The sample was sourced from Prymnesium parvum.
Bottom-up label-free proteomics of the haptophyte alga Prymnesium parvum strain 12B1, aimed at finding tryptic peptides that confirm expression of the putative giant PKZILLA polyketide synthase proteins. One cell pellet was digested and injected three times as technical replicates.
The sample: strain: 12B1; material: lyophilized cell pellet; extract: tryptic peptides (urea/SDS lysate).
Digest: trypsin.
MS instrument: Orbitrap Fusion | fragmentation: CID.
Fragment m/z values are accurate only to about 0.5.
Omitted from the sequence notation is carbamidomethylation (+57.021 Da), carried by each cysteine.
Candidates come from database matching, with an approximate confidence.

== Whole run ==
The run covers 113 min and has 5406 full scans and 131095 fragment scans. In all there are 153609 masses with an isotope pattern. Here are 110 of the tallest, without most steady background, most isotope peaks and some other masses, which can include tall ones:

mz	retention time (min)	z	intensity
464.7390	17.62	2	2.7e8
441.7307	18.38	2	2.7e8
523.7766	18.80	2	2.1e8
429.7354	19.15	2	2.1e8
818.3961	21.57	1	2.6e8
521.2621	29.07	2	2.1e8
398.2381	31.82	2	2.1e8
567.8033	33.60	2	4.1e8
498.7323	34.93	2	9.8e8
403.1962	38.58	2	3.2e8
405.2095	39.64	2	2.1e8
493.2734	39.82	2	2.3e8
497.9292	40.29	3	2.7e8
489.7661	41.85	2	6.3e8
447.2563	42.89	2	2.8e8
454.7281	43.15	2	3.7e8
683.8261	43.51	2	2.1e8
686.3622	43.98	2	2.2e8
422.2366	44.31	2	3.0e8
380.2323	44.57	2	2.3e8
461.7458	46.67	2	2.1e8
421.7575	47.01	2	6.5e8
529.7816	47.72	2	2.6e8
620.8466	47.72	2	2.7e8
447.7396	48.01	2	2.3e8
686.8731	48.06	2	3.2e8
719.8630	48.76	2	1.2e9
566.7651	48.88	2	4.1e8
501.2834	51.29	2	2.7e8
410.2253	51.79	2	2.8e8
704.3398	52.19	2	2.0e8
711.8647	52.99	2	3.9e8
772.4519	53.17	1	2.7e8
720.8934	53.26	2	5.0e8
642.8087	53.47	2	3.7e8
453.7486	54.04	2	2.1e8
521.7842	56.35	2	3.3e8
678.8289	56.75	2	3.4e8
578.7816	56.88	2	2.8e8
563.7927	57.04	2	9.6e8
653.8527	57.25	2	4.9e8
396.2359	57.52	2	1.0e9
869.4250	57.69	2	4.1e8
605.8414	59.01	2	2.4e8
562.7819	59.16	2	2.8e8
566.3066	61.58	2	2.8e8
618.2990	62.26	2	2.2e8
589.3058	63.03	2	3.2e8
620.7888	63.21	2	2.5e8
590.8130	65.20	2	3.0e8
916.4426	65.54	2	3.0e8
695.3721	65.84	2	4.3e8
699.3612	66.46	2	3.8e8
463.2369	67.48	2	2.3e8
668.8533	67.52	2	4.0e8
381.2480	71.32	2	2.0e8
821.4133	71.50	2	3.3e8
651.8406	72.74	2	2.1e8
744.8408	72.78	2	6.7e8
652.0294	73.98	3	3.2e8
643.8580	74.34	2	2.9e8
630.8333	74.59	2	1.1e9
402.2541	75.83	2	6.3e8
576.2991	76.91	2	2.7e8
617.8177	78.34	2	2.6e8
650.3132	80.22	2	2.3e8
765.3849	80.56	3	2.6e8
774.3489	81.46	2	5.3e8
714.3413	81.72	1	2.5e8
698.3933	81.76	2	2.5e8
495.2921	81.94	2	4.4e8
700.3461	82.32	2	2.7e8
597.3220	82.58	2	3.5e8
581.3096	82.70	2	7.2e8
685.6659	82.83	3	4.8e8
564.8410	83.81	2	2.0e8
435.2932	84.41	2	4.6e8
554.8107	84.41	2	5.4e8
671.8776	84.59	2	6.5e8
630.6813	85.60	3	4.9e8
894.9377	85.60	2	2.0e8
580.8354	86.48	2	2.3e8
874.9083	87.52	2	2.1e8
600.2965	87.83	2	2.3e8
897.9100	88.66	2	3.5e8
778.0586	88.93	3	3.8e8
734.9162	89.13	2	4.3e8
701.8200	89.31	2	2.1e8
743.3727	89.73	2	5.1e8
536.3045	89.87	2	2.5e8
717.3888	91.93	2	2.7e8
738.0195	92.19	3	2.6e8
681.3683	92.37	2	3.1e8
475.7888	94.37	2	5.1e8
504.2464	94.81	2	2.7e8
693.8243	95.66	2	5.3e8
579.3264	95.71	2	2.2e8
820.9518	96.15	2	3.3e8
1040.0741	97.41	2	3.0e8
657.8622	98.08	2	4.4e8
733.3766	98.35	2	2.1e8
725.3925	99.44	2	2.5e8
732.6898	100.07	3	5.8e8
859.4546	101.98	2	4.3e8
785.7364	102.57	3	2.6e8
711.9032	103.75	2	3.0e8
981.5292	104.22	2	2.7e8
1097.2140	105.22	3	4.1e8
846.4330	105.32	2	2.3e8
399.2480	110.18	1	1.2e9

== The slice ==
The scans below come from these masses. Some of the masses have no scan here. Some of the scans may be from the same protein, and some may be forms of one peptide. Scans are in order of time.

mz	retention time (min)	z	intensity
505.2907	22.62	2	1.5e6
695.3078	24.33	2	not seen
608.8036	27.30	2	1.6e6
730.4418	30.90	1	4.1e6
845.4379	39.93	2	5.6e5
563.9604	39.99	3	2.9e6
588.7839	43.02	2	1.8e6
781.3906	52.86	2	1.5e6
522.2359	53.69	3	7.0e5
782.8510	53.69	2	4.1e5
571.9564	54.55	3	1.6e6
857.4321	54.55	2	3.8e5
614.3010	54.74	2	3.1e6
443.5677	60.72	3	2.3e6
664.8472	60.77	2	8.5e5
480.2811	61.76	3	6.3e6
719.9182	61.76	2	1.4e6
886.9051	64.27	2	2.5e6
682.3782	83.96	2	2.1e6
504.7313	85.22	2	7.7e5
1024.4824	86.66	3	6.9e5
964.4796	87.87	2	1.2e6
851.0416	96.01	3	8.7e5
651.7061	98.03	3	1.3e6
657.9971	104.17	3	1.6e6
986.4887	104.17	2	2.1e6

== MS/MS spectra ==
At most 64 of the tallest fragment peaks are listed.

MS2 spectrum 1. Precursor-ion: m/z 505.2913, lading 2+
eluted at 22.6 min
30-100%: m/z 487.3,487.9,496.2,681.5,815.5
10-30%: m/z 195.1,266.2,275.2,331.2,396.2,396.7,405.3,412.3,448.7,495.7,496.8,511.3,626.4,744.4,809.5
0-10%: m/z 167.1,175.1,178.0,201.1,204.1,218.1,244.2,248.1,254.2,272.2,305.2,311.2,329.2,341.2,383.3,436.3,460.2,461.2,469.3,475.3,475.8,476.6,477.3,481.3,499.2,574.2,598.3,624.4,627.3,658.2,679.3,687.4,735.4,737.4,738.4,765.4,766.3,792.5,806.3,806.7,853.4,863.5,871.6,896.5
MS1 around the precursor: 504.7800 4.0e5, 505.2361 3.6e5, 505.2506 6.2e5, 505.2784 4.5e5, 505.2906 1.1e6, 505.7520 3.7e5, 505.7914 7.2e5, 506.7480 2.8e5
Annotation: y2 = 204.1 | y3 = 275.2 | y4 = 412.3 | y5 = 511.3 | y6 = 624.4 | y7 = 681.5 | y7++ = 341.2 | y8 = 809.5 | y8++ = 405.3 | y9 = 896.5 | y9++ = 448.7 | b2 = 201.1 | b3 = 329.2 | b5 = 499.2 | b6 = 598.3 | b7 = 735.4 | b9 = 863.5 | y8-NH3 = 792.5 | b3-H2O = 311.2 | b5-H2O = 481.3 | precursor-H2O++ = 496.2
Top candidate: LSQGLVHAGK (confidence 0.99)
From: 26S proteasome non-ATPase regulatory subunit 2 homolog (AB1Y20_005134, A0AB34J3F8)

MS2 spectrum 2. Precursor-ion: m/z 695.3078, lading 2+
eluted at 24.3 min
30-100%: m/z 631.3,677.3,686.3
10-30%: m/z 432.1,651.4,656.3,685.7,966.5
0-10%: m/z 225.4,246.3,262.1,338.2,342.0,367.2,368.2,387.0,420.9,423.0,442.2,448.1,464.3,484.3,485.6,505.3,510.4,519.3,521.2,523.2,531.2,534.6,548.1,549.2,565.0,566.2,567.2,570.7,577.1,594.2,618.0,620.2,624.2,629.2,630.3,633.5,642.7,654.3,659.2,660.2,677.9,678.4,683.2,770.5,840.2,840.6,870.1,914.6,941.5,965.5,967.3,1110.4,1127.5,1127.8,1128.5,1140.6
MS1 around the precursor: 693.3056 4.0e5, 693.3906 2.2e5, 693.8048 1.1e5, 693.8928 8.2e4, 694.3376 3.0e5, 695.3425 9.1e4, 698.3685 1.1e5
Annotation: y2 = 262.1 | y5 = 519.3 | y6 = 656.3 | y8 = 840.6 | b4 = 448.1 | b5 = 549.2 | b6 = 620.2 | b11 = 1127.5 | b5-H2O = 531.2 | a5 = 521.2 | precursor-H2O++ = 686.3
Top candidate: GTECTAIHAADSR picked at isotope +1 (confidence 0.90)
From: Tudor domain-containing protein (AB1Y20_000828, A0AB34KB73)

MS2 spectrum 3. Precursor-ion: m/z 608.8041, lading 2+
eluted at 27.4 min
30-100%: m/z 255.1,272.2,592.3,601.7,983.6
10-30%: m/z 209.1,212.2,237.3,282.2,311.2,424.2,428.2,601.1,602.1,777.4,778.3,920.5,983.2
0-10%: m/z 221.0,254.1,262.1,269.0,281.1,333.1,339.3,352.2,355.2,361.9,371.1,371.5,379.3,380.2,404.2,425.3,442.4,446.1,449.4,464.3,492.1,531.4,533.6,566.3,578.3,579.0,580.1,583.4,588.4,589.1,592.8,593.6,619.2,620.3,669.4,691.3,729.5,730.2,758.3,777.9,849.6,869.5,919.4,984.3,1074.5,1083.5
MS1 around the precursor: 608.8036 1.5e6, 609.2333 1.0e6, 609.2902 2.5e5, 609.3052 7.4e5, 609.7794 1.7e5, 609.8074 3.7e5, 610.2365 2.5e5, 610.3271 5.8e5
Annotation: no ion series assigned
Top candidate: no confident match

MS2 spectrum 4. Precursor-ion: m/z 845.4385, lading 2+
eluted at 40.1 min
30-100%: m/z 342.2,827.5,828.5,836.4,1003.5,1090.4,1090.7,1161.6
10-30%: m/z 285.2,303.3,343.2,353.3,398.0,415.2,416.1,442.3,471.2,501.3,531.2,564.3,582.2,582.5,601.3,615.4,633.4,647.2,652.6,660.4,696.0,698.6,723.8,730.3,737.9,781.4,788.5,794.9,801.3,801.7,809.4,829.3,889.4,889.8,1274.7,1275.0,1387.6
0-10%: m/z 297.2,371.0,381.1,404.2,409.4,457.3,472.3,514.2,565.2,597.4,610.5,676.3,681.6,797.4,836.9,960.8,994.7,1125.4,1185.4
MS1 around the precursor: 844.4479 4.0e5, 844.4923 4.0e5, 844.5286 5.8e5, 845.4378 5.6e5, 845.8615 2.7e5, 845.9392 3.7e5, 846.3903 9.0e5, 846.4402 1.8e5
Annotation: y4 = 531.2 | y5 = 660.4 | y6 = 788.5 | y7 = 889.4 | y8 = 1003.5 | y9 = 1090.7 | y10 = 1161.6 | y11 = 1274.7 | y13++ = 737.9 | y14++ = 794.9 | b8 = 801.3 | y4-NH3 = 514.2 | b6-H2O = 582.2 | a5 = 501.3 | y2-H2O or b3-H2O = 285.2 | y2 or b3 = 303.3 | b13 or y12 = 1387.6 | precursor-H2O++ = 836.4
Top candidate: TNSLLASNTQEEVRK (confidence 0.99)
From: UspA domain-containing protein (AB1Y20_006659, A0AB34IYE3)

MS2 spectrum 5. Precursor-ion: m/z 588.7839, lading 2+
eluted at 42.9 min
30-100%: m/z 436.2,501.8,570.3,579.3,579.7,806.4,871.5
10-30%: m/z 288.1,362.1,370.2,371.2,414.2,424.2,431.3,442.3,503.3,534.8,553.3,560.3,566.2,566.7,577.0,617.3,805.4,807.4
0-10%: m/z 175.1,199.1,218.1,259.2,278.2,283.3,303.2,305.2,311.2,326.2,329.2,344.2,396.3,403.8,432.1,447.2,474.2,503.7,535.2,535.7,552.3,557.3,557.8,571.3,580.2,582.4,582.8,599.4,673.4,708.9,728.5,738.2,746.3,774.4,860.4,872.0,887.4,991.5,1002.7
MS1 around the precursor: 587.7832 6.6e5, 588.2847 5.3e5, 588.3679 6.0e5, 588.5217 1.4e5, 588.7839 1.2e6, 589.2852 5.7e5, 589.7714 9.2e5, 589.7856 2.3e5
Annotation: y2 = 303.2 | y3 = 431.3 | y4 = 560.3 | y5 = 673.4 | y6 = 774.4 | y7 = 871.5 | y7++ = 436.2 | y8++ = 501.8 | b6 = 617.3 | b7 = 746.3 | y3-NH3 = 414.2 | b3-H2O = 288.1 | b6-H2O = 599.4 | b7-H2O = 728.5 | a3 = 278.2 | precursor-H2O++ = 579.7
Top candidate: SSMPTLEQQR (confidence 0.99)
From: UspA domain-containing protein (AB1Y20_006659, A0AB34IYE3)

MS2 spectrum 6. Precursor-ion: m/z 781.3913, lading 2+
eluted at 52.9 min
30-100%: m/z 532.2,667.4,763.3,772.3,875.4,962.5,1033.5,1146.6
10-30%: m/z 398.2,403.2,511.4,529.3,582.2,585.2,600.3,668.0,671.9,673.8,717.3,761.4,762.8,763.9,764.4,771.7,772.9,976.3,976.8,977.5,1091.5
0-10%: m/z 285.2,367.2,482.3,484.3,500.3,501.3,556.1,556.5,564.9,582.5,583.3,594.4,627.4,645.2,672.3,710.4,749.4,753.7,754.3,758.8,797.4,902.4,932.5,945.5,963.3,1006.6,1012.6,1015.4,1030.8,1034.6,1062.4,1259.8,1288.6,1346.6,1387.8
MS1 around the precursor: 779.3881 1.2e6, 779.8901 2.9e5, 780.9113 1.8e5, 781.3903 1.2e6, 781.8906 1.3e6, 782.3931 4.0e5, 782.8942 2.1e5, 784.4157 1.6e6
Against scan 4, the neutral mass is about 128.09 Da lighter. Shifted by that mass: scan 4's y4 to 403.2 (y3 here), y5 to 532.2 (y4 here), y7 to 761.4 (y6 here), y8 to 875.4 (y7 here), y9 to 962.5 (y8 here).
Annotation: y3 = 403.2 | y4 = 532.2 | y6 = 761.4 | y7 = 875.4 | y8 = 962.5 | y9 = 1033.5 | y10 = 1146.6 | y11 = 1259.8 | y12 = 1346.6 | y12++ = 673.8 | b5 = 529.3 | b6 = 600.3 | b9 = 902.4 | b12 = 1288.6 | b13 = 1387.8 | y8-NH3 = 945.5 | y9-H2O = 1015.4 | y10-H2O++ = 564.9 | b3-H2O = 285.2 | b4-H2O = 398.2 | b5-H2O = 511.4 | b6-H2O = 582.2 | b10-H2O = 1012.6 | a5 = 501.3 | precursor-H2O++ = 772.3 | y8 iso1 = 963.3 | y9 iso1 = 1034.6
Top candidate: TNSLLASNTQEEVR (confidence 0.99)
From: UspA domain-containing protein (AB1Y20_006659, A0AB34IYE3)

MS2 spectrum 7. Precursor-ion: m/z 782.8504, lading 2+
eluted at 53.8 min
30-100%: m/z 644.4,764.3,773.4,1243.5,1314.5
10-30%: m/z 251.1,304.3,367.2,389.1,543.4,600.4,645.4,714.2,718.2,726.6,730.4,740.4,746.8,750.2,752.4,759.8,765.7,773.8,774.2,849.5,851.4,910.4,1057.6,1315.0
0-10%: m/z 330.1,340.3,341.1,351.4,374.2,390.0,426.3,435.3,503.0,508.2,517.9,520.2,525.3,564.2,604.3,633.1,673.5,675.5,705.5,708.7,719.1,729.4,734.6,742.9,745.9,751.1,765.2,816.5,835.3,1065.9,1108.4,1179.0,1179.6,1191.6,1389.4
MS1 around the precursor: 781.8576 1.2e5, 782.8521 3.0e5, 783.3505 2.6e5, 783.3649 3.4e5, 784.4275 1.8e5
Annotation: y7 = 910.4 | y8 = 1057.6 | y10 = 1243.5 | y11 = 1314.5 | b2 = 251.1 | b5 = 508.2 | b7 = 726.6 | y4-NH3 = 564.2 | a4 = 351.4 | y2 or b3-H2O = 304.3 | precursor-H2O++ = 773.4
Top candidate: HLAGEFAEEYNER (confidence 0.99)
From: 26S proteasome non-ATPase regulatory subunit 2 homolog (AB1Y20_005134, A0AB34J3F8)

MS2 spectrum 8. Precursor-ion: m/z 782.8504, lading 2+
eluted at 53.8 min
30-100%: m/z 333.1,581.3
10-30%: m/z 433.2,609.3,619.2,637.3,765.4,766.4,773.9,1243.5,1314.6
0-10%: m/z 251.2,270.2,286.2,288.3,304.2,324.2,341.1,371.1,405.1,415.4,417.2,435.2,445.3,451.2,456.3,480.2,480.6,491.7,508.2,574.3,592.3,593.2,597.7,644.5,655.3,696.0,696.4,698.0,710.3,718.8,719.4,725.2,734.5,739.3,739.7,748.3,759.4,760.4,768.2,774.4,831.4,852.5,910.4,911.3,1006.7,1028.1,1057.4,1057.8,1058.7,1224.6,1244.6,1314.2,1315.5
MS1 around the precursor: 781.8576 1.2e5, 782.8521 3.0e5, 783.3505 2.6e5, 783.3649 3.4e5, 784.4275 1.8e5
Same precursor as scan 7 and at about the same time. Shared peaks include that scan's b2, b5, y7, y8, y10 and y11.
Annotation: y4 = 581.3 | y5 = 710.3 | y7 = 910.4 | y8 = 1057.4 | y10 = 1243.5 | y11 = 1314.6 | b2 = 251.2 | b5 = 508.2 | b6 = 655.3 | y2-H2O = 286.2 | b6-H2O = 637.3 | y2 or b3-H2O = 304.2 | precursor-H2O++ = 773.9 | y7 iso1 = 911.3 | y11 iso1 = 1315.5
Top candidate: HLAGEFAEEYNER (confidence 0.99)
From: 26S proteasome non-ATPase regulatory subunit 2 homolog (AB1Y20_005134, A0AB34J3F8)

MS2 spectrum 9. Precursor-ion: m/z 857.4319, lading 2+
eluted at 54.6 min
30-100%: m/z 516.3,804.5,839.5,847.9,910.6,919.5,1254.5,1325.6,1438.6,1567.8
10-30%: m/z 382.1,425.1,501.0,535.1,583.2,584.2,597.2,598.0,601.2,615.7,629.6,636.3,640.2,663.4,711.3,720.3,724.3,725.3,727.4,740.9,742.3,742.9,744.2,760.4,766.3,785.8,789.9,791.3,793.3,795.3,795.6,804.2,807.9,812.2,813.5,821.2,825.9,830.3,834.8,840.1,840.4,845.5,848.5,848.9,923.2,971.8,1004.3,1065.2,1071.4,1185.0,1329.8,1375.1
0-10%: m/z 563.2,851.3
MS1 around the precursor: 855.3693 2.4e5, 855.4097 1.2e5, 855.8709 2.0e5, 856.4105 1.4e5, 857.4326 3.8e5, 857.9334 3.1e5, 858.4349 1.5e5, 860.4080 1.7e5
Annotation: y7 = 804.5 | y8 = 919.5 | b5 = 583.2 | b7 = 795.6 | b8 = 910.6 | b11 = 1254.5 | b12 = 1325.6 | b13 = 1438.6 | b14 = 1567.8 | b6-NH3 = 663.4 | precursor-H2O++ = 848.5
Top candidate: ALEIRPDDSQEAIEK (confidence 0.99)
From: Tudor domain-containing protein (AB1Y20_000828, A0AB34KB73)

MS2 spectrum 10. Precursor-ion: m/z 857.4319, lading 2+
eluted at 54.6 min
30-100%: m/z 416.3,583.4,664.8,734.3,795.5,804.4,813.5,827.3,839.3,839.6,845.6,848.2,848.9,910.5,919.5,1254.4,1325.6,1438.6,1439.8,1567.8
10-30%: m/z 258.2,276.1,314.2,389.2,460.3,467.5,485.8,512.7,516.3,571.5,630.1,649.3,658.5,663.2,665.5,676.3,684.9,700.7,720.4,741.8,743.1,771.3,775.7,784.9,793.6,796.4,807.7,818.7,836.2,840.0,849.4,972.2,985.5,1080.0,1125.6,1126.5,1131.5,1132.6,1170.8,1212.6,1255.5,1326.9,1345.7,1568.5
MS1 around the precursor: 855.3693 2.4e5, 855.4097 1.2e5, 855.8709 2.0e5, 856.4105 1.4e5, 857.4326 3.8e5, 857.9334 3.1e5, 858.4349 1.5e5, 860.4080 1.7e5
Same precursor as scan 9 and at about the same time. Shared peaks include scan 9's b5, b7, b8, b12, b13, b14, y7 and y8.
Annotation: y2 = 276.1 | y3 = 389.2 | y4 = 460.3 | y7 = 804.4 | y8 = 919.5 | y10 = 1131.5 | b3 = 314.2 | b5 = 583.4 | b7 = 795.5 | b8 = 910.5 | b10 = 1125.6 | b12 = 1325.6 | b13 = 1438.6 | b14 = 1567.8 | y2-H2O = 258.2 | precursor-H2O++ = 848.9 | b7 iso1 = 796.4 | b10 iso1 = 1126.5 | b13 iso1 = 1439.8
Top candidate: ALEIRPDDSQEAIEK (confidence 0.99)
From: Tudor domain-containing protein (AB1Y20_000828, A0AB34KB73)

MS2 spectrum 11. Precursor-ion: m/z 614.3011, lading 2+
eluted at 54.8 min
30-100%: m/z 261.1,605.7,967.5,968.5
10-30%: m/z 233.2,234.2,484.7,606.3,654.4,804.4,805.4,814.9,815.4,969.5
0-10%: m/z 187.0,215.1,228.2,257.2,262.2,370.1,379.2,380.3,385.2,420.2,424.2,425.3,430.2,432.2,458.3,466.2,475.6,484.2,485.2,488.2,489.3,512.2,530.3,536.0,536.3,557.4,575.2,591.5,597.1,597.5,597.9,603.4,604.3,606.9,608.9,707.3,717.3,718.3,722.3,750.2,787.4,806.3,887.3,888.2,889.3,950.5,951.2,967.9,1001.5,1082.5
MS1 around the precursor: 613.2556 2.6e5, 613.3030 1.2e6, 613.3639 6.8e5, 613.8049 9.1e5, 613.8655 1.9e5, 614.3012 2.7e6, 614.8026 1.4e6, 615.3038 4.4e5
Annotation: y4 = 488.2 | y5 = 603.4 | y6 = 717.3 | y7 = 804.4 | y8 = 967.5 | y8++ = 484.7 | b2 = 261.1 | b3 = 424.2 | b8 = 968.5 | y7-NH3 = 787.4 | b6-H2O = 722.3 | a2 = 233.2 | precursor-H2O++ = 605.7 | b8 iso1 = 969.5
Top candidate: FLYSNDNNIK (confidence 0.99)
From: 26S proteasome non-ATPase regulatory subunit 2 homolog (AB1Y20_005134, A0AB34J3F8)

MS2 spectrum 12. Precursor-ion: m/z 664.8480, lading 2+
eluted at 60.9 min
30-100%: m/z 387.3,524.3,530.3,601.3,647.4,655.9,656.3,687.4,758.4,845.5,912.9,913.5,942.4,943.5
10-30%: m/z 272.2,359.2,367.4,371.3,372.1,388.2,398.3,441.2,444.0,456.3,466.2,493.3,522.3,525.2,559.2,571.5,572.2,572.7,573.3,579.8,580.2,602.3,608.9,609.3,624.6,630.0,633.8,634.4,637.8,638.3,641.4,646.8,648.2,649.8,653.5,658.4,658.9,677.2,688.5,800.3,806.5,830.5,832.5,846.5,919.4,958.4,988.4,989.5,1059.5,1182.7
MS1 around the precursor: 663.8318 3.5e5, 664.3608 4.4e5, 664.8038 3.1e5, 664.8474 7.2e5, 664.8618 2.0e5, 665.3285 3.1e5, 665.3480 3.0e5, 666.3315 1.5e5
Annotation: y3 = 387.3 | y4 = 524.3 | y5 = 687.4 | y6 = 758.4 | y7 = 845.5 | y8 = 958.4 | y9 = 1059.5 | y9++ = 530.3 | y10++ = 579.8 | b4 = 371.3 | b9 = 942.4 | y2-H2O = 272.2 | b5-H2O = 466.2 | a5 = 456.3 | precursor-H2O++ = 655.9 | y3 iso1 = 388.2 | y4 iso1 = 525.2 | y5 iso1 = 688.5 | y7 iso1 = 846.5 | b9 iso1 = 943.5
Top candidate: GLVTLSAYHPDR (confidence 0.99)
From: 26S proteasome non-ATPase regulatory subunit 2 homolog (AB1Y20_005134, A0AB34J3F8)

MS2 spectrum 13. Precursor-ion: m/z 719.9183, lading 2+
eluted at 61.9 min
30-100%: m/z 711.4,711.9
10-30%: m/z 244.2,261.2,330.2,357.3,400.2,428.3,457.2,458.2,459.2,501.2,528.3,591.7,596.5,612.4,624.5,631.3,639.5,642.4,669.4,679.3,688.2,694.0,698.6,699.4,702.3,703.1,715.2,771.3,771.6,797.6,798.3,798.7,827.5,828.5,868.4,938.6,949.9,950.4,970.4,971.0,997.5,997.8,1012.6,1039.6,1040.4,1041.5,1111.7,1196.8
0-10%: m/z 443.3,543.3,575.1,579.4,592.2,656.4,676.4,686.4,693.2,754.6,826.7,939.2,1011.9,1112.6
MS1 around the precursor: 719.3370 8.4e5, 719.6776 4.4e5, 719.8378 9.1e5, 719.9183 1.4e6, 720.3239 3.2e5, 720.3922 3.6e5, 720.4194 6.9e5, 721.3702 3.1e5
Annotation: y2 = 244.2 | y3 = 400.2 | y4 = 457.2 | y5 = 528.3 | y7 = 698.6 | y8 = 797.6 | b5 = 428.3 | b6 = 543.3 | b7 = 642.4 | b9 = 798.3 | b12 = 1039.6 | b7-H2O or y6-NH3 = 624.5 | precursor-H2O++ = 711.4
Top candidate: VGTAVDVVGLAGRPK (confidence 0.99)
From: 26S proteasome non-ATPase regulatory subunit 2 homolog (AB1Y20_005134, A0AB34J3F8)

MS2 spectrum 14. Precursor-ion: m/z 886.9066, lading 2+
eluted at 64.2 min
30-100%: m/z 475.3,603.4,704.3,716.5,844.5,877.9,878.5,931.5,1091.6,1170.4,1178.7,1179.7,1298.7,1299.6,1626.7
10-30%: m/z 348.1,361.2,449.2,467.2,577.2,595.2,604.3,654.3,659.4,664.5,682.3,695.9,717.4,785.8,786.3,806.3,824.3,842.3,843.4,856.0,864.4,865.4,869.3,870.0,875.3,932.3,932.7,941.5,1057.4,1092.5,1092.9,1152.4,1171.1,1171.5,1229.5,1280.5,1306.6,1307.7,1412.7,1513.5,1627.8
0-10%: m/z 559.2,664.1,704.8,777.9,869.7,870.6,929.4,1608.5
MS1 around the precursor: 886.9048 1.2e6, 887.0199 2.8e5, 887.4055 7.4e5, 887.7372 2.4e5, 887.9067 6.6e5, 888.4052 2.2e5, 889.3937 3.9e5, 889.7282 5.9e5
Annotation: y3 = 361.2 | y4 = 475.3 | y5 = 603.4 | y6 = 716.5 | y7 = 844.5 | y8 = 931.5 | y9 = 1091.6 | y10 = 1178.7 | y11 = 1306.6 | y12++ = 704.3 | b4 = 467.2 | b5 = 595.2 | b6 = 682.3 | b7 = 842.3 | b8 = 929.4 | b9 = 1057.4 | b10 = 1170.4 | b11 = 1298.7 | b12 = 1412.7 | b13 = 1513.5 | b14 = 1626.7 | b3-H2O = 348.1 | b4-H2O = 449.2 | b5-H2O = 577.2 | b7-H2O = 824.3 | b10-H2O = 1152.4 | b11-H2O = 1280.5 | a6 = 654.3 | precursor-H2O++ = 877.9 | y5 iso1 = 604.3 | y6 iso1 = 717.4 | b7 iso1 = 843.4 | y9 iso1 = 1092.5 | y10 iso1 = 1179.7 | b11 iso1 = 1299.6 | b14 iso1 = 1627.8
Top candidate: DSYTQSCSQLQNTIK (confidence 0.99)
From: UspA domain-containing protein (AB1Y20_006659, A0AB34IYE3)

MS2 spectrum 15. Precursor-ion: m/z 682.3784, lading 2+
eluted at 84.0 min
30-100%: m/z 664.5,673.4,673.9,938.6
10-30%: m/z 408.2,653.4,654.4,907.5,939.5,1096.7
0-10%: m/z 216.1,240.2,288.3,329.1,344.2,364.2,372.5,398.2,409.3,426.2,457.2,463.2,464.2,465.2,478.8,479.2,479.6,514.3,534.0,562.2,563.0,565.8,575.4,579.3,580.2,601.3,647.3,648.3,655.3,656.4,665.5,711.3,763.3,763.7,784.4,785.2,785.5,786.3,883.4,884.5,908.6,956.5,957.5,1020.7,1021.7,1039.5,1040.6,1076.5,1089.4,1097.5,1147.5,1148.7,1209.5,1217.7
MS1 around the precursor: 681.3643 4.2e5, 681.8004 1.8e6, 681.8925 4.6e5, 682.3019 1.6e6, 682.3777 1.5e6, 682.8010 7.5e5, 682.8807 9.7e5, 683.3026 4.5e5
Annotation: y4 = 464.2 | y6 = 664.5 | y9 = 907.5 | y10 = 1020.7 | y11 = 1148.7 | b2 = 216.1 | b3 = 344.2 | b4 = 457.2 | b5 = 514.3 | b6 = 601.3 | b12 = 1217.7 | y6-NH3 = 647.3 | b9-NH3 = 883.4 | precursor-H2O++ = 673.4 | y4 iso1 = 465.2 | y6 iso1 = 665.5 | y9 iso1 = 908.6 | y10 iso1 = 1021.7
Top candidate: SQQLGSVSLFVAK (confidence 0.99)
From: UspA domain-containing protein (AB1Y20_006659, A0AB34IYE3)

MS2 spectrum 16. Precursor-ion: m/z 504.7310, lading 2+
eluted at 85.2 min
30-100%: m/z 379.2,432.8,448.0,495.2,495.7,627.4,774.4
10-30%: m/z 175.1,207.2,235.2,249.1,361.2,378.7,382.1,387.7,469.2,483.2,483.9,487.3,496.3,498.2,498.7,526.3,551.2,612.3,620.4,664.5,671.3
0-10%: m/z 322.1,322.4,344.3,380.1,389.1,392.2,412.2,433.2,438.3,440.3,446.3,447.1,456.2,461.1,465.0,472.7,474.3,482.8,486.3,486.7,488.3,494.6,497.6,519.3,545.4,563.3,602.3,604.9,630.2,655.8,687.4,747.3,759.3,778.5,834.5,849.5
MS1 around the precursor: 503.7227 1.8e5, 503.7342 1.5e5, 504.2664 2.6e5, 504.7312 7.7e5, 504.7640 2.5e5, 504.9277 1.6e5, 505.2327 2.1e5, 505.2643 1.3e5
Annotation: y1 = 175.1 | y2 = 322.1 | y3 = 379.2 | y4 = 526.3 | y5 = 627.4 | y6 = 774.4 | y6++ = 387.7 | y7++ = 469.2 | b2 = 235.2 | b3 = 382.1 | b4 = 483.2 | b5 = 630.2 | b6 = 687.4 | y3-H2O = 361.2 | b5-H2O = 612.3 | a2 = 207.2 | precursor-H2O++ = 495.7 | y3 iso1 = 380.1
Top candidate: AYM[+15.9949]TFGFR (confidence 0.99)
From: Glutathione transferase (AB1Y20_019541, A0AB34JRC4)

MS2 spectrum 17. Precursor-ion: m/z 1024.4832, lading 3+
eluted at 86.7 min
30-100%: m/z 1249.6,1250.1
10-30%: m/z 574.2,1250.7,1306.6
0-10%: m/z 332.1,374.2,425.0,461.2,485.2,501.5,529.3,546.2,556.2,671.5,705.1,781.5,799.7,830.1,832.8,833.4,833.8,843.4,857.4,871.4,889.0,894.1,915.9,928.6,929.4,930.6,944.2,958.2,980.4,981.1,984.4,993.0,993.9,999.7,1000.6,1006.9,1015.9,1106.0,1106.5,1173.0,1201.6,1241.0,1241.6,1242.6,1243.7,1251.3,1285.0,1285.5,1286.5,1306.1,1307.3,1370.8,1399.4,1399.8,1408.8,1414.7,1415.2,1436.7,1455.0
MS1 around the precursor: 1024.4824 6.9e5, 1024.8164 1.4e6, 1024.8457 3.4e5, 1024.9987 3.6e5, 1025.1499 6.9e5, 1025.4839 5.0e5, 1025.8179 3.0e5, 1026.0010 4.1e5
Annotation: y5 = 501.5 | y8 = 799.7 | y9 = 928.6 | y10 = 999.7 | y17++ = 894.1 | y24++ = 1249.6 | y25++ = 1306.6 | y26++ = 1370.8 | b3 = 332.1 | b4 = 461.2 | b5 = 574.2 | b12 = 1285.5 | y8-H2O = 781.5 | b5-H2O = 556.2 | y9 iso1 = 929.4 | y10 iso1 = 1000.6
Top candidate: AEMELPGNDEQASKAEENEAEQGIILGAK (confidence 0.99)
From: TRAF3-interacting protein 1 (AB1Y20_009380, A0AB34K6D4)

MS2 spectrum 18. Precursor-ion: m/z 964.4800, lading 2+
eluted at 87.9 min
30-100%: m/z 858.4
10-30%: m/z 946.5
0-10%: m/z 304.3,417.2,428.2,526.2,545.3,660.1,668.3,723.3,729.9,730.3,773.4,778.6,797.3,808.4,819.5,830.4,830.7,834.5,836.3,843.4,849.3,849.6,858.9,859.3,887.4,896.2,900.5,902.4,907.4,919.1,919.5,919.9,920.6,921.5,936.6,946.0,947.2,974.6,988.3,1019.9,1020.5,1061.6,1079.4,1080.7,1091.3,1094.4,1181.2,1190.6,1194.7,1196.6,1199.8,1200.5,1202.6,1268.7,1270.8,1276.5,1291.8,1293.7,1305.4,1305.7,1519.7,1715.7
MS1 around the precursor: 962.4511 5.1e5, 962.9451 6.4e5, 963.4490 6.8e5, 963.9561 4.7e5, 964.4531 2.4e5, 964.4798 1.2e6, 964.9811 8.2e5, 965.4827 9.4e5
Annotation: y2 = 304.3 | y3 = 417.2 | y5 = 545.3 | y7 = 773.4 | y8 = 830.4 | y9 = 887.4 | y10 = 974.6 | y11 = 1061.6 | y12 = 1190.6 | y13 = 1305.7 | y15 = 1519.7 | y17 = 1715.7 | y17++ = 858.4 | b13 = 1268.7 | b9-H2O = 936.6
Top candidate: LVPVDVDESSGGLDGALER (confidence 0.99)
From: Methylosome subunit pICln (AB1Y20_009784, A0AB34K5H8)

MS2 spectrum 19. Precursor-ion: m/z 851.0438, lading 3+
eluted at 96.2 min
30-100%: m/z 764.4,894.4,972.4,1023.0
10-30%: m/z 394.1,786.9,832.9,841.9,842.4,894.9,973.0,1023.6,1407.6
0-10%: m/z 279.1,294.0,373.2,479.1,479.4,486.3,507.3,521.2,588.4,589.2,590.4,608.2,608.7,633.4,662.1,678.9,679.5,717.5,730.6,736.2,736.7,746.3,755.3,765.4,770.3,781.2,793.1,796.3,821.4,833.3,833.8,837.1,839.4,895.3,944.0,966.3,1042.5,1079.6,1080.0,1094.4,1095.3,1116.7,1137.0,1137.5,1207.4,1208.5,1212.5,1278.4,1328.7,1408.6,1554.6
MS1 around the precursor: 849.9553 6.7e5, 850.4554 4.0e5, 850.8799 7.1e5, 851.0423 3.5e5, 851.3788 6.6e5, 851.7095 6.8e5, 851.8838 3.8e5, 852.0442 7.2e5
Annotation: y6 = 781.2 | y10 = 1095.3 | y11 = 1208.5 | y14++ = 796.3 | y16++ = 894.4 | y17++ = 944.0 | y18++ = 972.4 | y19++ = 1023.0 | y20++ = 1079.6 | y21++ = 1137.0 | b2 = 279.1 | b3 = 394.1 | b4 = 507.3 | b5 = 608.2 | b7 = 764.4 | b7-H2O = 746.3 | a8 = 833.3 | b7 iso1 = 765.4
Top candidate: YDDITGVPVMDHIGSVAGECMER (confidence 0.99)
From: UspA domain-containing protein (AB1Y20_006659, A0AB34IYE3)

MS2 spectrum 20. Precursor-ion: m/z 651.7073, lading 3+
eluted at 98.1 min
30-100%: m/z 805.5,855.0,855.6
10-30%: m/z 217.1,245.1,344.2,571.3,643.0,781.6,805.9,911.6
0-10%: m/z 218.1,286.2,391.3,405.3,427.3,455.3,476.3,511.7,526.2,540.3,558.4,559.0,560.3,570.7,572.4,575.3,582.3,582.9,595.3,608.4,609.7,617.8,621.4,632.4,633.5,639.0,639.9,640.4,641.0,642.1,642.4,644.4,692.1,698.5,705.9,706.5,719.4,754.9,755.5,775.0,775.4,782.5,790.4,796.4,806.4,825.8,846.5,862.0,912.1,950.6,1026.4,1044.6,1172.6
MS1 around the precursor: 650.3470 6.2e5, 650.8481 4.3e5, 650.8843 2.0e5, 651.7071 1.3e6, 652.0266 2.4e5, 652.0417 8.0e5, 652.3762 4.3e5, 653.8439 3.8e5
Annotation: y5 = 571.3 | y7 = 781.6 | y8++ = 455.3 | y12++ = 698.5 | y13++ = 754.9 | y14++ = 805.5 | y15++ = 855.0 | y16++ = 911.6 | b2 = 245.1 | b3 = 344.2 | b5 = 558.4 | b9 = 1044.6 | b10 = 1172.6 | b5-H2O = 540.3 | a2 = 217.1 | y5 iso1 = 572.4 | y7 iso1 = 782.5
Top candidate: MLVTLDEELKPLPVTVR (confidence 0.99)
From: 26S proteasome non-ATPase regulatory subunit 2 homolog (AB1Y20_005134, A0AB34J3F8)

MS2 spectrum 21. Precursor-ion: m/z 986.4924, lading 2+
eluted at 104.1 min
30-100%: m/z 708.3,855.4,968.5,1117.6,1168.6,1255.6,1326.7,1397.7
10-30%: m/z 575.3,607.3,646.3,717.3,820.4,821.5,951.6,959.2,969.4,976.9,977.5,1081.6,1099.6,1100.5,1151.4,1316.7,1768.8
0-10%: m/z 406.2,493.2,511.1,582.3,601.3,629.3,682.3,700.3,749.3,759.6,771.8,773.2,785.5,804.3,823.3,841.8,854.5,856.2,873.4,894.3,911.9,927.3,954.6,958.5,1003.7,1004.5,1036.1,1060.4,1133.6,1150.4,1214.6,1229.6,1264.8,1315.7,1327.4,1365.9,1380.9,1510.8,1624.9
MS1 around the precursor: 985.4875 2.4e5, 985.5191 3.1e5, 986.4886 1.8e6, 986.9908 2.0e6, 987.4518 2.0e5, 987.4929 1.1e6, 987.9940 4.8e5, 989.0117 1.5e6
Annotation: y4 = 406.2 | y5 = 493.2 | y6 = 607.3 | y7 = 708.3 | y8 = 855.4 | y9 = 968.5 | y10 = 1081.6 | y11 = 1168.6 | y12 = 1255.6 | y13 = 1326.7 | y14 = 1397.7 | y15 = 1510.8 | y16 = 1624.9 | b5 = 575.3 | b6 = 646.3 | b7 = 717.3 | b8 = 804.3 | b10 = 1004.5 | b11 = 1117.6 | b12 = 1264.8 | b13 = 1365.9 | b17 = 1768.8 | b6-NH3 = 629.3 | b7-NH3 = 700.3 | b9-H2O = 873.4 | b11-H2O = 1099.6 | precursor-H2O++ = 977.5 | y8 iso1 = 856.2 | y9 iso1 = 969.4
Top candidate: M[+15.9949]LSNLAASSIIFTNSMAGK (confidence 0.99)
From: Glutathione transferase (AB1Y20_019541, A0AB34JRC4)

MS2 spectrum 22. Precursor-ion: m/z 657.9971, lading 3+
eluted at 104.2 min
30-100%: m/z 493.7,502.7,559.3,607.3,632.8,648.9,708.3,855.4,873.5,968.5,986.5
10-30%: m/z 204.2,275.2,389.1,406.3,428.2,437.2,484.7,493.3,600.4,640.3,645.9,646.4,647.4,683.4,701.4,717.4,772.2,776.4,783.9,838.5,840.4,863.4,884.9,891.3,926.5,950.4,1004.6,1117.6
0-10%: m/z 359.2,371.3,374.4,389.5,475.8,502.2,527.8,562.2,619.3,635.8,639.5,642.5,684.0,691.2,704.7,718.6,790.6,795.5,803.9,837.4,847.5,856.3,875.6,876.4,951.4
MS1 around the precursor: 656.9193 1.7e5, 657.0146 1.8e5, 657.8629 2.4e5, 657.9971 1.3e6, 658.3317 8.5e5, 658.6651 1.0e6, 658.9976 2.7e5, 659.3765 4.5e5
The same neutral mass as scan 21, in a different charge state and at about the same time. Recurring here: scan 21's b10, b11, y4, y5, y6, y7, y8 and y9.
Annotation: y2 = 204.2 | y3 = 275.2 | y4 = 406.3 | y5 = 493.3 | y6 = 607.3 | y7 = 708.3 | y8 = 855.4 | y8++ = 428.2 | y9 = 968.5 | y9++ = 484.7 | b6 = 646.4 | b7 = 717.4 | b7++ = 359.2 | b9 = 891.3 | b10 = 1004.6 | b10++ = 502.7 | b11 = 1117.6 | b11++ = 559.3 | b12++ = 632.8 | b13++ = 683.4 | b15++ = 783.9 | b17++ = 884.9 | y9-H2O++ = 475.8 | y12-H2O++ = 619.3 | y16-H2O++ = 803.9 | y17-H2O++ = 847.5 | b9-H2O = 873.5 | b9-H2O++ = 437.2 | b10-H2O = 986.5 | b10-H2O++ = 493.7 | b16-H2O++ = 840.4 | a8 = 776.4 | y8 iso1 = 856.3
Top candidate: M[+15.9949]LSNLAASSIIFTNSMAGK (confidence 0.99)
From: Glutathione transferase (AB1Y20_019541, A0AB34JRC4)

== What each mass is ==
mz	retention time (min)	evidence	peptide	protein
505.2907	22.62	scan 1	LSQGLVHAGK	26S proteasome non-ATPase regulatory subunit 2 homolog (A0AB34J3F8)
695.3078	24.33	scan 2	GTECTAIHAADSR picked at isotope +1	Tudor domain-containing protein (A0AB34KB73)
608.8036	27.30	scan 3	unknown	-
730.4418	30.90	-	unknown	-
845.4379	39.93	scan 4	TNSLLASNTQEEVRK	UspA domain-containing protein (A0AB34IYE3)
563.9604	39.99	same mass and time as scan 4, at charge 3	TNSLLASNTQEEVRK	UspA domain-containing protein (A0AB34IYE3)
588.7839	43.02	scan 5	SSMPTLEQQR	UspA domain-containing protein (A0AB34IYE3)
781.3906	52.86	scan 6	TNSLLASNTQEEVR	UspA domain-containing protein (A0AB34IYE3)
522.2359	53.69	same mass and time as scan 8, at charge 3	HLAGEFAEEYNER	26S proteasome non-ATPase regulatory subunit 2 homolog (A0AB34J3F8)
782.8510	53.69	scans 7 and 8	HLAGEFAEEYNER	26S proteasome non-ATPase regulatory subunit 2 homolog (A0AB34J3F8)
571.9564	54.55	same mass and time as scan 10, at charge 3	ALEIRPDDSQEAIEK	Tudor domain-containing protein (A0AB34KB73)
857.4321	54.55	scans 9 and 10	ALEIRPDDSQEAIEK	Tudor domain-containing protein (A0AB34KB73)
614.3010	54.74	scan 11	FLYSNDNNIK	26S proteasome non-ATPase regulatory subunit 2 homolog (A0AB34J3F8)
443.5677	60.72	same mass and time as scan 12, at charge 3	GLVTLSAYHPDR	26S proteasome non-ATPase regulatory subunit 2 homolog (A0AB34J3F8)
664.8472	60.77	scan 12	GLVTLSAYHPDR	26S proteasome non-ATPase regulatory subunit 2 homolog (A0AB34J3F8)
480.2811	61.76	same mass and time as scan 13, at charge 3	VGTAVDVVGLAGRPK	26S proteasome non-ATPase regulatory subunit 2 homolog (A0AB34J3F8)
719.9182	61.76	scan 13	VGTAVDVVGLAGRPK	26S proteasome non-ATPase regulatory subunit 2 homolog (A0AB34J3F8)
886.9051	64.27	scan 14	DSYTQSCSQLQNTIK	UspA domain-containing protein (A0AB34IYE3)
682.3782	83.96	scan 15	SQQLGSVSLFVAK	UspA domain-containing protein (A0AB34IYE3)
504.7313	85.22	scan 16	AYM[+15.9949]TFGFR	Glutathione transferase (A0AB34JRC4)
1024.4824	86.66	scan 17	AEMELPGNDEQASKAEENEAEQGIILGAK	TRAF3-interacting protein 1 (A0AB34K6D4)
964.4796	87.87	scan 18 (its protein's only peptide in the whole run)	LVPVDVDESSGGLDGALER	Methylosome subunit pICln (A0AB34K5H8) (rests on one peptide)
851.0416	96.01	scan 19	YDDITGVPVMDHIGSVAGECMER	UspA domain-containing protein (A0AB34IYE3)
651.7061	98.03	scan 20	MLVTLDEELKPLPVTVR	26S proteasome non-ATPase regulatory subunit 2 homolog (A0AB34J3F8)
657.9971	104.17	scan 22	M[+15.9949]LSNLAASSIIFTNSMAGK	Glutathione transferase (A0AB34JRC4)
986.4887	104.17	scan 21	M[+15.9949]LSNLAASSIIFTNSMAGK	Glutathione transferase (A0AB34JRC4)

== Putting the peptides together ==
- Scans 1, 7, 8, 11, 12, 13 and 20: 6 peptides of 26S proteasome non-ATPase regulatory subunit 2 homolog (AB1Y20_005134, A0AB34J3F8). These scans cover residues 147-159, 420-429, 766-787 and 831-862 of its 930 residues.
- Scans 2, 9 and 10: 2 peptides of Tudor domain-containing protein (AB1Y20_000828, A0AB34KB73). These scans cover residues 128-140 and 199-213 of its 288 residues.
- Scans 4, 5, 6, 14, 15 and 19: 6 peptides of UspA domain-containing protein (AB1Y20_006659, A0AB34IYE3). These scans cover residues 6-15, 112-126, 174-196, 284-298 and 343-355 of its 368 residues.
- Scans 16, 21 and 22: 2 peptides of Glutathione transferase (AB1Y20_019541, A0AB34JRC4). These scans cover residues 1-27 of its 117 residues.